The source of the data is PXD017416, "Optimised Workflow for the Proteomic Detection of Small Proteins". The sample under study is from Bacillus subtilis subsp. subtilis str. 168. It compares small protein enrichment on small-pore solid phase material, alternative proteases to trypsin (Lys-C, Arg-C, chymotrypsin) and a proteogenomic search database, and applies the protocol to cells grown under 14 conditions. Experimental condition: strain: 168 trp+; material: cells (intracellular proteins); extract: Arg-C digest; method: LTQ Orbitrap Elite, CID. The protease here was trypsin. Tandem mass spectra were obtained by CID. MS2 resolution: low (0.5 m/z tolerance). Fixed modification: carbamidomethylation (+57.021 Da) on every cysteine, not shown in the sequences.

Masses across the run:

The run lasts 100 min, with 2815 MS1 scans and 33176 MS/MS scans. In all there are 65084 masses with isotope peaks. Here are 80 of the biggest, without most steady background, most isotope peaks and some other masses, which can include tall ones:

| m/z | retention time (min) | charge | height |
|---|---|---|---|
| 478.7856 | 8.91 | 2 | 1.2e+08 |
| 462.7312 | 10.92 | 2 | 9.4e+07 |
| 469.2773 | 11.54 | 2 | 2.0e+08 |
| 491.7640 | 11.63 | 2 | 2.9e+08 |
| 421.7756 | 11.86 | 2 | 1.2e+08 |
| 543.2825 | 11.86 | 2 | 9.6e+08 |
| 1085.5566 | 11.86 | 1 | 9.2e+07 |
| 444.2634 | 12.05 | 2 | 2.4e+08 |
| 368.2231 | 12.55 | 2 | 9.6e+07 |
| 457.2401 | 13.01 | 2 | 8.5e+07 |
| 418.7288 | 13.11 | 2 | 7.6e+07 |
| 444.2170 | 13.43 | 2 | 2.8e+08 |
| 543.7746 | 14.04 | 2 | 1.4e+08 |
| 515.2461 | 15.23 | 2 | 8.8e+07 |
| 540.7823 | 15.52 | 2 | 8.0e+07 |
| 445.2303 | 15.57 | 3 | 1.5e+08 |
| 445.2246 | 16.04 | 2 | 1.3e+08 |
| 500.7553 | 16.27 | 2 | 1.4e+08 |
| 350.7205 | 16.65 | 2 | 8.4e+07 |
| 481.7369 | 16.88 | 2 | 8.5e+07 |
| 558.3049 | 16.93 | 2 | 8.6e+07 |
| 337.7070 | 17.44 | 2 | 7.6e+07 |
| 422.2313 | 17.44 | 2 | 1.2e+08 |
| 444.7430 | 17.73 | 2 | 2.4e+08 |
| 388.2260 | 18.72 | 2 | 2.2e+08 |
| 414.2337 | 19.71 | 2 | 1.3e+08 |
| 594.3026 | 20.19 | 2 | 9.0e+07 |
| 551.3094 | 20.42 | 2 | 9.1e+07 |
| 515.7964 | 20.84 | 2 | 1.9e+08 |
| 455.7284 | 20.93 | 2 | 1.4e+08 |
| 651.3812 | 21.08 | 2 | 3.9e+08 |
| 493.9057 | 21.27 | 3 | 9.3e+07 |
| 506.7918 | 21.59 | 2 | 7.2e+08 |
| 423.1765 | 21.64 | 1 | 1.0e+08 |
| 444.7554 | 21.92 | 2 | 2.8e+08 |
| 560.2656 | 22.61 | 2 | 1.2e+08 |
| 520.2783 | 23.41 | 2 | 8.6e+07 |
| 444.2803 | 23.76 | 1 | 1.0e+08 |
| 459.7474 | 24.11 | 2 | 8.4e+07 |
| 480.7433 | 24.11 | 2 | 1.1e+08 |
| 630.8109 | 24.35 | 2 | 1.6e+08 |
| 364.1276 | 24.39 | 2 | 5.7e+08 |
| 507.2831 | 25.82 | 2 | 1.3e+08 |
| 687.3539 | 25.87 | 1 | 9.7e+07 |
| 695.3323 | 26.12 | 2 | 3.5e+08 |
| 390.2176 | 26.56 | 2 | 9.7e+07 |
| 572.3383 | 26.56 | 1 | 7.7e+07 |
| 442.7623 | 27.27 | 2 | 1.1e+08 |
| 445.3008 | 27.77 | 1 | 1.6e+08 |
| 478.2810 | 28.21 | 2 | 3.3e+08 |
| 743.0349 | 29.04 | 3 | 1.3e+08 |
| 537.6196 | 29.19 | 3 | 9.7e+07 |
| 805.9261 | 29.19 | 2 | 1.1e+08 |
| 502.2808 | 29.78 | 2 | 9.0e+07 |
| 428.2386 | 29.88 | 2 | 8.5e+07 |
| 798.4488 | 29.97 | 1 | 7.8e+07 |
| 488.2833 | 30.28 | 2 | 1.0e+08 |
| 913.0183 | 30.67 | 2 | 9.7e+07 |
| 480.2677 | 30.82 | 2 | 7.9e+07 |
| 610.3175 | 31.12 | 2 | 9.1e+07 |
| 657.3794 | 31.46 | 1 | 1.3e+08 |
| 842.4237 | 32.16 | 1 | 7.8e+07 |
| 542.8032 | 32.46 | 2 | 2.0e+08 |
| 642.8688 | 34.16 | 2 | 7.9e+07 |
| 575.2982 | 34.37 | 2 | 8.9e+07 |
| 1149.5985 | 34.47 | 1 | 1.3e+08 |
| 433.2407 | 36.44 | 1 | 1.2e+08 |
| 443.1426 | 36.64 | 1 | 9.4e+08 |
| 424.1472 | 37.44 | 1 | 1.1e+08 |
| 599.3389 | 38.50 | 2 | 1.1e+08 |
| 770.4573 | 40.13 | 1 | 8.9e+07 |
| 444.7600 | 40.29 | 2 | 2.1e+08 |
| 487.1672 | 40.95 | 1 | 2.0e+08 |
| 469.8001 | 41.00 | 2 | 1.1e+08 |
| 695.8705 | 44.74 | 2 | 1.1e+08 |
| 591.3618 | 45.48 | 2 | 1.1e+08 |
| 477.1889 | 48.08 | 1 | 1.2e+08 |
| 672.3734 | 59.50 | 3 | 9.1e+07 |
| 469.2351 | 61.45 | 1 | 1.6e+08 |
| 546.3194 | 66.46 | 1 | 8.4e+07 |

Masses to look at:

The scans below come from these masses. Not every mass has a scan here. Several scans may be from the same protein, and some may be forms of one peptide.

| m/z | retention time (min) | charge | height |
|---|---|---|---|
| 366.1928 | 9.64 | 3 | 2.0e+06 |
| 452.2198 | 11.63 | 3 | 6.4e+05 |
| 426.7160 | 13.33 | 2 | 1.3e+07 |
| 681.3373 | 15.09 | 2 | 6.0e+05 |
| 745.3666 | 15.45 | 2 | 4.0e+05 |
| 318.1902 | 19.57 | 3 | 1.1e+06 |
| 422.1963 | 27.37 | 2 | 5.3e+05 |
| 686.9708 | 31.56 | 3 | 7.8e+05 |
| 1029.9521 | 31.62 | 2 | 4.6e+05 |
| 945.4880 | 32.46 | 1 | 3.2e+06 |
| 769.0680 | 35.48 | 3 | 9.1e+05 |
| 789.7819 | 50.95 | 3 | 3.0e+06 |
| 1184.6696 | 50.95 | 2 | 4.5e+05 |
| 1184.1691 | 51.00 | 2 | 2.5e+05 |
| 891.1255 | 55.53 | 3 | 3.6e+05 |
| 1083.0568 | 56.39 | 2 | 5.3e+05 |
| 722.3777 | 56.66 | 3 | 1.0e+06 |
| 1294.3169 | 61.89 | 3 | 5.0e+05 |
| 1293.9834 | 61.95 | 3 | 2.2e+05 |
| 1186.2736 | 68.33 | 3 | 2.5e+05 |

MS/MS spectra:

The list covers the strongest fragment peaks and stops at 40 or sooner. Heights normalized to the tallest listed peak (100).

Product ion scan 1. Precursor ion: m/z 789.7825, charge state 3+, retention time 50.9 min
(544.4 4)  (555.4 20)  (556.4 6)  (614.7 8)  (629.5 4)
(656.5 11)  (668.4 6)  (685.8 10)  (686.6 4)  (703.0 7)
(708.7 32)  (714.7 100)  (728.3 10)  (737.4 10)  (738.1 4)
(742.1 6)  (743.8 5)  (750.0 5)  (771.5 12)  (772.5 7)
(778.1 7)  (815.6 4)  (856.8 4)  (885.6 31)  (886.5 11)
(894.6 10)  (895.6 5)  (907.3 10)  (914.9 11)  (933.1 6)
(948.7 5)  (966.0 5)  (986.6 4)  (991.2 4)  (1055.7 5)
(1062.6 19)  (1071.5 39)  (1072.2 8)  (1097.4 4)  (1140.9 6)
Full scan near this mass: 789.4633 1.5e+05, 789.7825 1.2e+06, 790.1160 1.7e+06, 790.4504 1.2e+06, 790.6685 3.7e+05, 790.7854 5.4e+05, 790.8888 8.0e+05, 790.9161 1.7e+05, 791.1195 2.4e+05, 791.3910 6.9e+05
Assigned peaks:
ion	m/z
y5	555.4
y6 +T	656.5
y7 +D	771.5
y8 +N	885.6
y10 +GI	1055.7
y14++	737.4
y17++ +KLI	914.9
y20++ +PSE	1071.5
y20+++	714.7
b6	668.4
b8 +LI	894.6
b10 +FV	1140.9
b13++ +GDG	685.8
b14++ +I	742.1
b16++ +ND	856.8
b17++ +T	907.3
y5 M+1	556.4
y7 M+1	772.5
y8 M+1	886.5
b8 M+1	895.6
Putative IDs:
1) LLPSEKLIFVGDGINDTPVLAR (prob. 0.99)
From: Cadmium, zinc and cobalt-transporting ATPase (cadA, O32219)

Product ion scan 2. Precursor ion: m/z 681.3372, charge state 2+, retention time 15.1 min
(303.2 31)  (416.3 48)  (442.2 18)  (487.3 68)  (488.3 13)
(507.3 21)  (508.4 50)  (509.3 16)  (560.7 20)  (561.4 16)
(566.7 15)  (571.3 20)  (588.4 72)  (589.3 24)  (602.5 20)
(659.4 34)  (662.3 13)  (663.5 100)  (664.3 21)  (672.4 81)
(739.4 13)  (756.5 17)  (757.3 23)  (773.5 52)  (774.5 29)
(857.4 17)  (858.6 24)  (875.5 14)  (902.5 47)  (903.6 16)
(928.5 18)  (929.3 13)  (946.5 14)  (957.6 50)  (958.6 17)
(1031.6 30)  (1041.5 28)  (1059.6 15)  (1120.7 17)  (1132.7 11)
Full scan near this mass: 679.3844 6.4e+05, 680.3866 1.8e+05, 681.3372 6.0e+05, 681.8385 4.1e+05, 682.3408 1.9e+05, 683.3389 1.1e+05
Assigned peaks:
ion	m/z
y2 +QR	303.2
y3 +I	416.3
y4 +A	487.3
y5 +T	588.4
y6 +A	659.4
y7 +N	773.5
y8 +E	902.5
y9 +E	1031.6
y10 +T	1132.7
y11++ +A	602.5
b6	589.3
b9 +NAT	875.5
b10 +A	946.5
b11 +I	1059.6
y9-H2O++	507.3
b5-H2O	442.2
b6-H2O	571.3
b8-NH3	757.3
b9-H2O	857.4
b10-H2O	928.5
b11-H2O	1041.5
p-H2O++	672.4
y4 M+1	488.3
y8 M+1	903.6
b10-H2O M+1	929.3
Putative IDs:
1) GTATEENATAIQR (prob. 0.99)
From: Uncharacterized ABC transporter extracellular-binding protein YurO (yurO, O32156)

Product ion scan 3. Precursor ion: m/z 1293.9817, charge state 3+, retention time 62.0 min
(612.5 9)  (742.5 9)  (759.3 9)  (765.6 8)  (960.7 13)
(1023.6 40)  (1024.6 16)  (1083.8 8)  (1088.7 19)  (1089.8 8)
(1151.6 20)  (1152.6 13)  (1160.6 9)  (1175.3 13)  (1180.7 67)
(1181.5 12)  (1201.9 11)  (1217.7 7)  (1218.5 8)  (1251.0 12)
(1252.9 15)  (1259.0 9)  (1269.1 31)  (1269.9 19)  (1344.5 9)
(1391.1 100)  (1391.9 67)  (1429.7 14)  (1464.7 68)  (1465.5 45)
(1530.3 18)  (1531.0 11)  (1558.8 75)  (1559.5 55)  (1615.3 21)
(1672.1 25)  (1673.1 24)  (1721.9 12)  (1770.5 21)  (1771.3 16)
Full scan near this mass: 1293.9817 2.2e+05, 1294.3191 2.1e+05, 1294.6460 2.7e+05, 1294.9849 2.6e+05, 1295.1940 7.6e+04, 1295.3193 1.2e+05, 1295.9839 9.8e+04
Assigned peaks:
ion	m/z
y9	1023.6
y11 +GA	1151.6
y12 +T	1252.9
y25++	1269.1
y27++ +PF	1391.1
y28++ +F	1464.7
y32++	1672.1
b7	765.6
b28++	1429.7
b10-NH3	1083.8
y34+++ or b11-NH3	1180.7
y9 M+1	1024.6
y11 M+1	1152.6
Putative IDs:
1) LVEPVNLGMFPFPEISGQKGSSEALTGAPEGFMISSR (prob. 0.90)
From: Uncharacterized ABC transporter extracellular-binding protein YurO (yurO, O32156)

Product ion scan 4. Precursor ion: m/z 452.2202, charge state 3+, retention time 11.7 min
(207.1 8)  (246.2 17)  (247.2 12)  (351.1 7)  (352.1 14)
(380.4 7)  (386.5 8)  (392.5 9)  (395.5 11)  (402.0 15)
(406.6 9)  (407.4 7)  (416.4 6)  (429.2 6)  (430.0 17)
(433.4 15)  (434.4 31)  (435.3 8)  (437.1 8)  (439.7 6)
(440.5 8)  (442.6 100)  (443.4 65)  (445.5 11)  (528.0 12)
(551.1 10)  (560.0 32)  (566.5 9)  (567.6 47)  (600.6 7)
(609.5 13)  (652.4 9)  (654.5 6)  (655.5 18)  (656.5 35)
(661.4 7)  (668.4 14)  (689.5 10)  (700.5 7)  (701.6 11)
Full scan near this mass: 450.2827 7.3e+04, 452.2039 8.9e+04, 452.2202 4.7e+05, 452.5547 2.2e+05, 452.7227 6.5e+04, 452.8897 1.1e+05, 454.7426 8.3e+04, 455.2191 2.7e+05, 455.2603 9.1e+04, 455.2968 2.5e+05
Assigned peaks:
ion	m/z
y3 +YVR	437.1
y4 +E	566.5
y5++ +H	352.1
y9++	560.0
y10++ +V	609.5
b3 +HVN	351.1
b6 +SVD	652.4
b7++ +H	395.5
Putative IDs:
1) HVNSVDHEYVR (prob. 0.75)
From: Uncharacterized ABC transporter extracellular-binding protein YurO (yurO, O32156), if the peptide is right

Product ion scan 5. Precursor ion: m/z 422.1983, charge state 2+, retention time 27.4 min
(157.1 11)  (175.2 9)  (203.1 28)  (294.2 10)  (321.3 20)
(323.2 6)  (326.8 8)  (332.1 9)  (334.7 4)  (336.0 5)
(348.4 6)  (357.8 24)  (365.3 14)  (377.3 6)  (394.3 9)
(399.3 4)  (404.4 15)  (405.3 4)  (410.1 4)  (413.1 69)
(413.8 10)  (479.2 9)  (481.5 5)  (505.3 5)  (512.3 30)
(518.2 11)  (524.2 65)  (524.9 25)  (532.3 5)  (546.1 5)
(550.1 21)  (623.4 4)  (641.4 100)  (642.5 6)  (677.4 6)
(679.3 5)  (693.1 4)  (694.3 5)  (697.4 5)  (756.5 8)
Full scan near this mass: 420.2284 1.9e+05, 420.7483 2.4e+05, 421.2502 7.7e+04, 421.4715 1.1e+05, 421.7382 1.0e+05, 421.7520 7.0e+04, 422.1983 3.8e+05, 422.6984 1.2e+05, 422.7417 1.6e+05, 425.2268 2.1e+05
Assigned peaks:
ion	m/z
y2 +FK	294.2
y3 +A	365.3
y4 +F	512.3
y5 +E	641.4
y5++	321.3
y6 +D	756.5
b2 +SD	203.1
b3 +E	332.1
b4 +F	479.2
b6 +AF	697.4
y5-H2O	623.4
b5-H2O	532.3
b6-H2O	679.3
a2	175.2
p-H2O++	413.1
y5 M+1	642.5
Putative IDs:
1) SDEFAFK (prob. 0.99)
From: Uncharacterized ABC transporter extracellular-binding protein YurO (yurO, O32156)

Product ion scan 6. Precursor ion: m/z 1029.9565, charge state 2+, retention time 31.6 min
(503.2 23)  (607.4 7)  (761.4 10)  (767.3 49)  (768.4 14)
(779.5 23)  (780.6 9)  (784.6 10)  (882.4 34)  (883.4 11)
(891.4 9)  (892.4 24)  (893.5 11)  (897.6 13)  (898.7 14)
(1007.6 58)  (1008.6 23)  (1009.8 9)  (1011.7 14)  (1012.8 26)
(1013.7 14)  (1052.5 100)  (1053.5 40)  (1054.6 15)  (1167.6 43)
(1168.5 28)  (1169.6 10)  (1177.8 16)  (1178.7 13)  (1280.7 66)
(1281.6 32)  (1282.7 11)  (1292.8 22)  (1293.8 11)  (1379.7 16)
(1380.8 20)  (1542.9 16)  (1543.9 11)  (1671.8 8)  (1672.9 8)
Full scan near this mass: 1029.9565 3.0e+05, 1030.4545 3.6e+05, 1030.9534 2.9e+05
Assigned peaks:
ion	m/z
y5	607.4
y6 +C	767.3
y7 +D	882.4
y9 +GL	1052.5
y10 +D	1167.6
y11 +L	1280.7
y12 +V	1379.7
y13 +Y	1542.9
y14 +E	1671.8
b6	779.5
b7 +L	892.4
b8 +D	1007.6
b10 +GL	1177.8
b11 +D	1292.8
b6-H2O	761.4
y6 M+1	768.4
b6 M+1	780.6
y7 M+1	883.4
b7 M+1	893.5
b8 M+1	1008.6
y9 M+1	1053.5
y10 M+1	1168.5
b10 M+1	1178.7
y11 M+1	1281.6
b11 M+1	1293.8
y13 M+1	1543.9
y14 M+1	1672.9
Putative IDs:
1) MKQEYVLDGLDCSNCAR (prob. 0.99)
From: a variant or close relative of Cadmium, zinc and cobalt-transporting ATPase (cadA, O32219)

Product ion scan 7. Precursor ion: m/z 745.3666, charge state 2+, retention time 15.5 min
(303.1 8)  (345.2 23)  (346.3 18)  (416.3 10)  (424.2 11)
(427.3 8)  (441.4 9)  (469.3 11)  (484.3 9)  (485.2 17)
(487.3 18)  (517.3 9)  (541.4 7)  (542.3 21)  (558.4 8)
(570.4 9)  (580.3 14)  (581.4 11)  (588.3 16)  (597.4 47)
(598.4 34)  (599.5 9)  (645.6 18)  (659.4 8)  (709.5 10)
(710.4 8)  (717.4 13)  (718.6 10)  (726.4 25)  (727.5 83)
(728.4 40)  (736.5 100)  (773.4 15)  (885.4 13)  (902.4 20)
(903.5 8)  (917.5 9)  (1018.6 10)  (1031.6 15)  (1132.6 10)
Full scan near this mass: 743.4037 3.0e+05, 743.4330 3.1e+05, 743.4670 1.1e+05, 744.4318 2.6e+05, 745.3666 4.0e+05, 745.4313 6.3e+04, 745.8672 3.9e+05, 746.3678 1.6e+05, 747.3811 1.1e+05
Compared with scan 2, this peptide measures about 128.06 Da heavier. Recurring here: that scan's y2, y3, y4, y6, y7, y9 and y10. Moved by the same mass: scan 2's b6 to 717.4 (b7 here).
Assigned peaks:
ion	m/z
y2 +QR	303.1
y3 +I	416.3
y4 +A	487.3
y6 +AT	659.4
y7 +N	773.4
y9 +EE	1031.6
y10 +T	1132.6
b7	717.4
y4-H2O	469.3
b9-NH3	885.4
y5-H2O or b6-H2O	570.4
b6 or y5	588.3
b9 or y8	902.4
p-H2O++	736.5
Putative IDs:
1) QGTATEENATAIQR (prob. 0.99)
From: Uncharacterized ABC transporter extracellular-binding protein YurO (yurO, O32156)

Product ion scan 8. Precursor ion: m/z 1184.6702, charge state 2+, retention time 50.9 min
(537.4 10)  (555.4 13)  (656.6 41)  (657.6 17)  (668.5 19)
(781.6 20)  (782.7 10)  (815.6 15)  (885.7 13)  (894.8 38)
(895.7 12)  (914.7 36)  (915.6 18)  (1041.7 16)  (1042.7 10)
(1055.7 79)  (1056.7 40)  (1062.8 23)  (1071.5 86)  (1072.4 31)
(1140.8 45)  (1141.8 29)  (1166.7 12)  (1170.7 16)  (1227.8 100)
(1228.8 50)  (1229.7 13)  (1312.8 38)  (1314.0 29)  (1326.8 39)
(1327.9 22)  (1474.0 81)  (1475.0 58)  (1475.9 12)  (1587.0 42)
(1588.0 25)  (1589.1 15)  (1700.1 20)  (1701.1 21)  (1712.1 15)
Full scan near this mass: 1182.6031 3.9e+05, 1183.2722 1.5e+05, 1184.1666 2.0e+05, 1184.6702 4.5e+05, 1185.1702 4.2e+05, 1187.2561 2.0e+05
Assigned peaks:
ion	m/z
y5	555.4
y6 +T	656.6
y8 +ND	885.7
y10 +GI	1055.7
y11 +D	1170.7
y12 +G	1227.8
y13 +V	1326.8
y14 +F	1474.0
y15 +I	1587.0
y16 +L	1700.1
y17++ +K	914.7
y20++ +PSE	1071.5
b6	668.5
b7 +L	781.6
b8 +I	894.8
b9 +F	1041.7
b10 +V	1140.8
b12 +GD	1312.8
b16	1712.1
y5-H2O	537.4
y6 M+1	657.6
b7 M+1	782.7
b8 M+1	895.7
b9 M+1	1042.7
y10 M+1	1056.7
b10 M+1	1141.8
y12 M+1	1228.8
b12 M+1	1314.0
y13 M+1	1327.9
y14 M+1	1475.0
y15 M+1	1588.0
y16 M+1	1701.1
Putative IDs:
1) LLPSEKLIFVGDGINDTPVLAR via the M+1 peak (prob. 0.99)
From: Cadmium, zinc and cobalt-transporting ATPase (cadA, O32219)

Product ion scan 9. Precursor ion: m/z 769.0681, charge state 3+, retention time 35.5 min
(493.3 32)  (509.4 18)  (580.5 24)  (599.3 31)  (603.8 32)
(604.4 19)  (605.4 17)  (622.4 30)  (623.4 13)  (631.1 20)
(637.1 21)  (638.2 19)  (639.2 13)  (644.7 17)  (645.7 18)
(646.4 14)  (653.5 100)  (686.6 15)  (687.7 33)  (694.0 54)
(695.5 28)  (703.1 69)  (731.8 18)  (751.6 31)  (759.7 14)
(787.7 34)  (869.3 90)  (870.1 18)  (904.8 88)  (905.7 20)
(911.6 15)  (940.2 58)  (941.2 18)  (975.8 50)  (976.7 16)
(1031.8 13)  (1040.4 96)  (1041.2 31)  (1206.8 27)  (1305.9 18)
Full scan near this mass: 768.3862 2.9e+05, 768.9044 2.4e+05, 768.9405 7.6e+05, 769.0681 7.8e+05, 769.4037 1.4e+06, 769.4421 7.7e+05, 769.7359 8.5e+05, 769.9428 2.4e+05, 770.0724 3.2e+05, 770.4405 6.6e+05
Assigned peaks:
ion	m/z
y11++	631.1
y12++ +L	687.7
y13++ +E	751.6
y14++ +A	787.7
y15++ +Y	869.3
y16++ +A	904.8
y16+++	603.8
y17++ +A	940.2
y18++ +A	975.8
y19++ +E	1040.4
y19+++	694.0
Putative IDs:
1) LLEAAAYAELHSQHPIAESVR (prob. 0.90)
From: Cadmium, zinc and cobalt-transporting ATPase (cadA, O32219)

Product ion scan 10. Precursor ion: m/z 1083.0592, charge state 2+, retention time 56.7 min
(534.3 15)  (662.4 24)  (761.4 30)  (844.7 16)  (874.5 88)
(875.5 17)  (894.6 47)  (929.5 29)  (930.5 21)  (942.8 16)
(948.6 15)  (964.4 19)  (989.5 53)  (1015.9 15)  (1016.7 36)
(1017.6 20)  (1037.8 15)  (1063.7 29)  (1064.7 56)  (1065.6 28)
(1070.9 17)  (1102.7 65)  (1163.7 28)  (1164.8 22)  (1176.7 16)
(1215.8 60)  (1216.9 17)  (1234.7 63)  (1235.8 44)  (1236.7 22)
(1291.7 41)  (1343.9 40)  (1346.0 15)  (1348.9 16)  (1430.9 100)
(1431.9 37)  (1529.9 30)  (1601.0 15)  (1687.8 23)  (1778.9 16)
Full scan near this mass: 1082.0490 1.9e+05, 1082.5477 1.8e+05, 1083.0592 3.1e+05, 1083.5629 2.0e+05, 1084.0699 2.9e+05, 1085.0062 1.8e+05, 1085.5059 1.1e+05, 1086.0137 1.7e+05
Assigned peaks:
ion	m/z
y5	534.3
y6 +Q	662.4
y7 +V	761.4
y8 +L	874.5
y9 +D	989.5
y10 +L	1102.7
y11 +I	1215.8
y12 +K	1343.9
y13 +S	1430.9
y14 +V	1529.9
y15 +A	1601.0
y16++ +S	844.7
b10	1063.7
b11 +L	1176.7
b12 +D	1291.7
y8 M+1	875.5
y11 M+1	1216.9
y13 M+1	1431.9
Putative IDs:
1) GYQESAVSKILDLVQNASSR (prob. 0.99)
From: Cadmium, zinc and cobalt-transporting ATPase (cadA, O32219)

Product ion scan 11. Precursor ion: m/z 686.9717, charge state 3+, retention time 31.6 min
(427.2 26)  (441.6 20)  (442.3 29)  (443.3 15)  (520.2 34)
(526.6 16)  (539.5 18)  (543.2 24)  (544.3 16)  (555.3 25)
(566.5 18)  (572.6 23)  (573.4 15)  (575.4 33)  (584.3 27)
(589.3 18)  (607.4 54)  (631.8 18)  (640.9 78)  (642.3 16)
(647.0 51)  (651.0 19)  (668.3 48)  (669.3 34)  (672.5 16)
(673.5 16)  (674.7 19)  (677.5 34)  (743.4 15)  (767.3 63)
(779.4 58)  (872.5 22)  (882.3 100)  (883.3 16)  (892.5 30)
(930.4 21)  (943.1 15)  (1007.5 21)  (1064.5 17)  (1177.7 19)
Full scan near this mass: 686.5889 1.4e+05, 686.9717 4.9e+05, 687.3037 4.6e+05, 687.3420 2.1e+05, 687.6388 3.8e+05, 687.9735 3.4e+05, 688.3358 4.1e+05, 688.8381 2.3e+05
Same neutral mass as scan 6, at another charge and at about the same time. Recurring here: scan 6's b6, b7, b8, b10, y5, y6 and y7.
Assigned peaks:
ion	m/z
y4	520.2
y5 +S	607.4
y6 +C	767.3
y7 +D	882.3
y9++ +GL	526.6
y10++ +D	584.3
y11++ +L	640.9
b6	779.4
b7 +L	892.5
b8 +D	1007.5
b9 +G	1064.5
b10 +L	1177.7
b11++ +D	647.0
b16++	943.1
y10-H2O++	575.4
y11-H2O++	631.8
b10++ or y5-H2O	589.3
y7 M+1	883.3
Putative IDs:
1) MKQEYVLDGLDCSNCAR (prob. 0.99)
From: a variant or close relative of Cadmium, zinc and cobalt-transporting ATPase (cadA, O32219)

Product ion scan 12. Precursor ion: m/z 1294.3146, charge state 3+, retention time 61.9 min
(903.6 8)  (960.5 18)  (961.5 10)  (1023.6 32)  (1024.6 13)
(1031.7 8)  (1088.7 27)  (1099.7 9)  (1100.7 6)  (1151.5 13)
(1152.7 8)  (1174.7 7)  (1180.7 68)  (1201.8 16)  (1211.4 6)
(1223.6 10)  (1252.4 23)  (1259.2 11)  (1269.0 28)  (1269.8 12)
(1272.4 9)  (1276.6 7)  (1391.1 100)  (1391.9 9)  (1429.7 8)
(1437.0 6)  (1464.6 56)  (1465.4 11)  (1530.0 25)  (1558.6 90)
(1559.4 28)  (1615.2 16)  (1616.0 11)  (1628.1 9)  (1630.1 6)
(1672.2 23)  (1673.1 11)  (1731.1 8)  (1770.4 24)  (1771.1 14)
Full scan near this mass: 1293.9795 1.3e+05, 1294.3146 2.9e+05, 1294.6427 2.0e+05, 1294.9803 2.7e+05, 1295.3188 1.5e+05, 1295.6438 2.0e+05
Relative to scan 3, this peptide measures about 1.00 Da heavier. The peaks in common include that scan's b28++, y9, y11, y12, y25++, y27++, y28++ and y32++.
Assigned peaks:
ion	m/z
y9	1023.6
y11 +GA	1151.5
y12 +T	1252.4
y22++	1099.7
y25++ +PEI	1269.0
y27++ +PF	1391.1
y28++ +F	1464.6
y30++ +GM	1558.6
y31++ +L	1615.2
y32++ +N	1672.2
y34++ +PV	1770.4
b28++	1429.7
y34+++ or b11-NH3	1180.7
y9 M+1	1024.6
Putative IDs:
1) LVEPVNLGMFPFPEISGQ(deam)KGSSEALTGAPEGFMISSR (prob. 0.75)
From: Uncharacterized ABC transporter extracellular-binding protein YurO (yurO, O32156), if the peptide is right

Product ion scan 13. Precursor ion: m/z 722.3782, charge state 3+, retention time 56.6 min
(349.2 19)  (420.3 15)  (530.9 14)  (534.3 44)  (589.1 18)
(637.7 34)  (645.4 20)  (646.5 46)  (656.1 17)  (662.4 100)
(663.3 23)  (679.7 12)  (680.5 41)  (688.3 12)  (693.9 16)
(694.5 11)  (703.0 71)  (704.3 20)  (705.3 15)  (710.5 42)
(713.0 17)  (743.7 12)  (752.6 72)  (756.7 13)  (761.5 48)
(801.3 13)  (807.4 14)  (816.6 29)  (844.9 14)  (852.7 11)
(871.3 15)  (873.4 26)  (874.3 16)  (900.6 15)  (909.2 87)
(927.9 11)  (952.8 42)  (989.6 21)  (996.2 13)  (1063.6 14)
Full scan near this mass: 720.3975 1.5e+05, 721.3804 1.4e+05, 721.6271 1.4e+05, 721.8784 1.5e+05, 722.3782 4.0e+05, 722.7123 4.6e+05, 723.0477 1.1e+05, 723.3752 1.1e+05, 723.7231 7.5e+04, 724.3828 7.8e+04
The same neutral mass as scan 10, at another charge and at about the same time. Recurring here: scan 10's b10, y5, y6, y7, y9 and y16++.
Assigned peaks:
ion	m/z
y4	420.3
y5 +N	534.3
y6 +Q	662.4
y7 +V	761.5
y9 +DL	989.6
y15++	801.3
y16++ +S	844.9
b10	1063.6
b11++ +L	589.1
b12++ +D	646.5
b13++ +L	703.0
b14++ +V	752.6
b15++ +Q	816.6
b16++ +N	873.4
b18++ +AS	952.8
b19++ +S	996.2
b13-H2O++	693.9
b14-H2O++	743.7
y3 or b3	349.2
y17++ or b17++	909.2
y6 M+1	663.3
Putative IDs:
1) GYQESAVSKILDLVQNASSR (prob. 0.99)
From: Cadmium, zinc and cobalt-transporting ATPase (cadA, O32219)

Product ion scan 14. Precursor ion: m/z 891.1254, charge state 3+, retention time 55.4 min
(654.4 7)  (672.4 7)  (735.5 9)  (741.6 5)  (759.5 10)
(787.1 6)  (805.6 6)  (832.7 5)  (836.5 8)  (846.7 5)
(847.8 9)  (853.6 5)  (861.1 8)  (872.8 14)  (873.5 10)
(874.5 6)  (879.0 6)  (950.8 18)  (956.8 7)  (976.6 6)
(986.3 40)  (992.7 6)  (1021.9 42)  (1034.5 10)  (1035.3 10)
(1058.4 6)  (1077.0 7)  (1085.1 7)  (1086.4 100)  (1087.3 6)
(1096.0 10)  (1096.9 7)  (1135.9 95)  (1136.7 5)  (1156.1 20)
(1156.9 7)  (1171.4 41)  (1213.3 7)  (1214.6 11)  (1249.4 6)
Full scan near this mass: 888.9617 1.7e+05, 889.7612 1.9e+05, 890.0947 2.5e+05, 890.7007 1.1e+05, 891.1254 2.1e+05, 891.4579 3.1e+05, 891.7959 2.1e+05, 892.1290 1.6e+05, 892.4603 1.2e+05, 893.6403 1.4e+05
Assigned peaks:
ion	m/z
y14++	787.1
y15++ +V	836.5
y17++ +DI	950.8
y18++ +A	986.3
y19++ +A	1021.9
y20++ +E	1086.4
y21++ +V	1135.9
y22++ +A	1171.4
b25++	1249.4
y6-H2O	654.4
Putative IDs:
1) GSDAAVEAADIVLMTDQPSKIAEAIR (prob. 0.90)
From: Cadmium, zinc and cobalt-transporting ATPase (cadA, O32219)

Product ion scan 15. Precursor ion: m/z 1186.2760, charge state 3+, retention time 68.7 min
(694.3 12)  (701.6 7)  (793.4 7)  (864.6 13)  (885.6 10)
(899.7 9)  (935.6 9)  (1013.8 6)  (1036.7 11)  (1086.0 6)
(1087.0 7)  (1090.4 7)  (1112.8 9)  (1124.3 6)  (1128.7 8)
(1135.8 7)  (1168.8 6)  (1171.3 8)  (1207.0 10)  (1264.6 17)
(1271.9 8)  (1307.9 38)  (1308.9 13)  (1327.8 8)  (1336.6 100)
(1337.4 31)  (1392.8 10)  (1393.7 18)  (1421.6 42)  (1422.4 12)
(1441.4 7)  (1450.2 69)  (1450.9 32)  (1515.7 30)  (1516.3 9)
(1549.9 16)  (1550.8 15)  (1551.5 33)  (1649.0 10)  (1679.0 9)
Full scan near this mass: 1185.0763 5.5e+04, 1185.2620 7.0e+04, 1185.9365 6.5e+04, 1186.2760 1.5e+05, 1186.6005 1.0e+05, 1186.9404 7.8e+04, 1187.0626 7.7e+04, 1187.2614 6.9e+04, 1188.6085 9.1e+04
Assigned peaks:
ion	m/z
y10	1112.8
y20++	1086.0
y21++ +V	1135.8
y22++ +A	1171.3
y23++ +A	1207.0
y24++ +D	1264.6
y25++ +S	1307.9
y26++ +G	1336.6
y27++ +L	1392.8
y28++ +G	1421.6
y29++ +G	1450.2
y30++ +M	1515.7
y34+++	1124.3
b10	885.6
b18++	793.4
Putative IDs:
1) ADIGVAMGGLGSDAAVEAADIVLMTDQPSKIAEAIR via the M+1 peak (prob. 0.75)
2) ADIGVAMGGLGSDAAVEAADIVLMTDQ(deam)PSKIAEAIR (prob. 0.15)
Either deamidation, or the instrument picked a heavier isotope.
From: Cadmium, zinc and cobalt-transporting ATPase (cadA, O32219)

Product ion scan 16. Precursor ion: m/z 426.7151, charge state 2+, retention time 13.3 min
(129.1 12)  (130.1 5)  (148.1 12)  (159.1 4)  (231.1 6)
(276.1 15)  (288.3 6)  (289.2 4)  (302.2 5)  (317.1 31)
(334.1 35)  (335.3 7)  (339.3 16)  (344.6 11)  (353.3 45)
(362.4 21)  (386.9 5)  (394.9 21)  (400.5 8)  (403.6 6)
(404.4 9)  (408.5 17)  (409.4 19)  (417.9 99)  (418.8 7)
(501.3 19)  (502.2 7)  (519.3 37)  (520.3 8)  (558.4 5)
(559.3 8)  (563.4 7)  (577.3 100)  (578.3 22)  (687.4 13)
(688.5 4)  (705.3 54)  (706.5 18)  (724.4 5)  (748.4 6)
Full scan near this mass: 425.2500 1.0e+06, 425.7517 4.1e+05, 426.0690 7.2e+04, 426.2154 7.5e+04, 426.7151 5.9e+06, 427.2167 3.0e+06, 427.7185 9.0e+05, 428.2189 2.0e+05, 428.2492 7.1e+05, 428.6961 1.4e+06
Assigned peaks:
ion	m/z
y4	519.3
y6++ +GF	362.4
b3 +EGF	334.1
b5 +TK	563.4
y4-H2O	501.3
y6-H2O++	353.3
a2	159.1
p-H2O++	417.9
y4 M+1	520.3
Putative IDs:
1) EGFTKDR (prob. 0.85)
From: Cadmium, zinc and cobalt-transporting ATPase (cadA, O32219)

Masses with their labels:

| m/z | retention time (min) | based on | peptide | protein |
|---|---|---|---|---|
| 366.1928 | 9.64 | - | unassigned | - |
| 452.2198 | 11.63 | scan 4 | HVNSVDHEYVR (uncertain) | yurO, if the peptide is right |
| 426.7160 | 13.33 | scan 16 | EGFTKDR | cadA |
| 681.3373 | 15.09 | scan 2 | GTATEENATAIQR | yurO |
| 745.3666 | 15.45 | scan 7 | QGTATEENATAIQR | yurO |
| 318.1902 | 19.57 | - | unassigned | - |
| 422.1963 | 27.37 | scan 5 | SDEFAFK | yurO |
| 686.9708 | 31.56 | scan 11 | MKQEYVLDGLDCSNCAR | a variant or close relative of cadA |
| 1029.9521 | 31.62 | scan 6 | MKQEYVLDGLDCSNCAR | a variant or close relative of cadA |
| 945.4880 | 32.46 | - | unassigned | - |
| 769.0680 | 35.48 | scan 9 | LLEAAAYAELHSQHPIAESVR | cadA |
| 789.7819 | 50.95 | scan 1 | LLPSEKLIFVGDGINDTPVLAR | cadA |
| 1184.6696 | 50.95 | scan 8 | LLPSEKLIFVGDGINDTPVLAR via the M+1 peak | cadA |
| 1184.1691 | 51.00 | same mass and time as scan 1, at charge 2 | LLPSEKLIFVGDGINDTPVLAR | cadA |
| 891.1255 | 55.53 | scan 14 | GSDAAVEAADIVLMTDQPSKIAEAIR | cadA |
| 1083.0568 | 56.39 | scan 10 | GYQESAVSKILDLVQNASSR | cadA |
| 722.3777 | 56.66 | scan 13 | GYQESAVSKILDLVQNASSR | cadA |
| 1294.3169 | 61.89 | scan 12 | LVEPVNLGMFPFPEISGQ(deam)KGSSEALTGAPEGFMISSR (uncertain) | yurO, if the peptide is right |
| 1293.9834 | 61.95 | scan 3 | LVEPVNLGMFPFPEISGQKGSSEALTGAPEGFMISSR | yurO |
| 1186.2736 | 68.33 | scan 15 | ADIGVAMGGLGSDAAVEAADIVLMTDQPSKIAEAIR via the M+1 peak (uncertain) | cadA |

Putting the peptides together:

- Scans 1, 6, 8, 9, 10, 11, 13, 14, 15 and 16: 7 peptides of Cadmium, zinc and cobalt-transporting ATPase (cadA, O32219) or of its close relatives.
- Scans 2, 3, 5 and 7: 4 peptides of Uncharacterized ABC transporter extracellular-binding protein YurO (yurO, O32156). These scans cover residues 96-102, 278-314 and 348-361 of its 422 residues. Scans 4 and 12 may belong here too.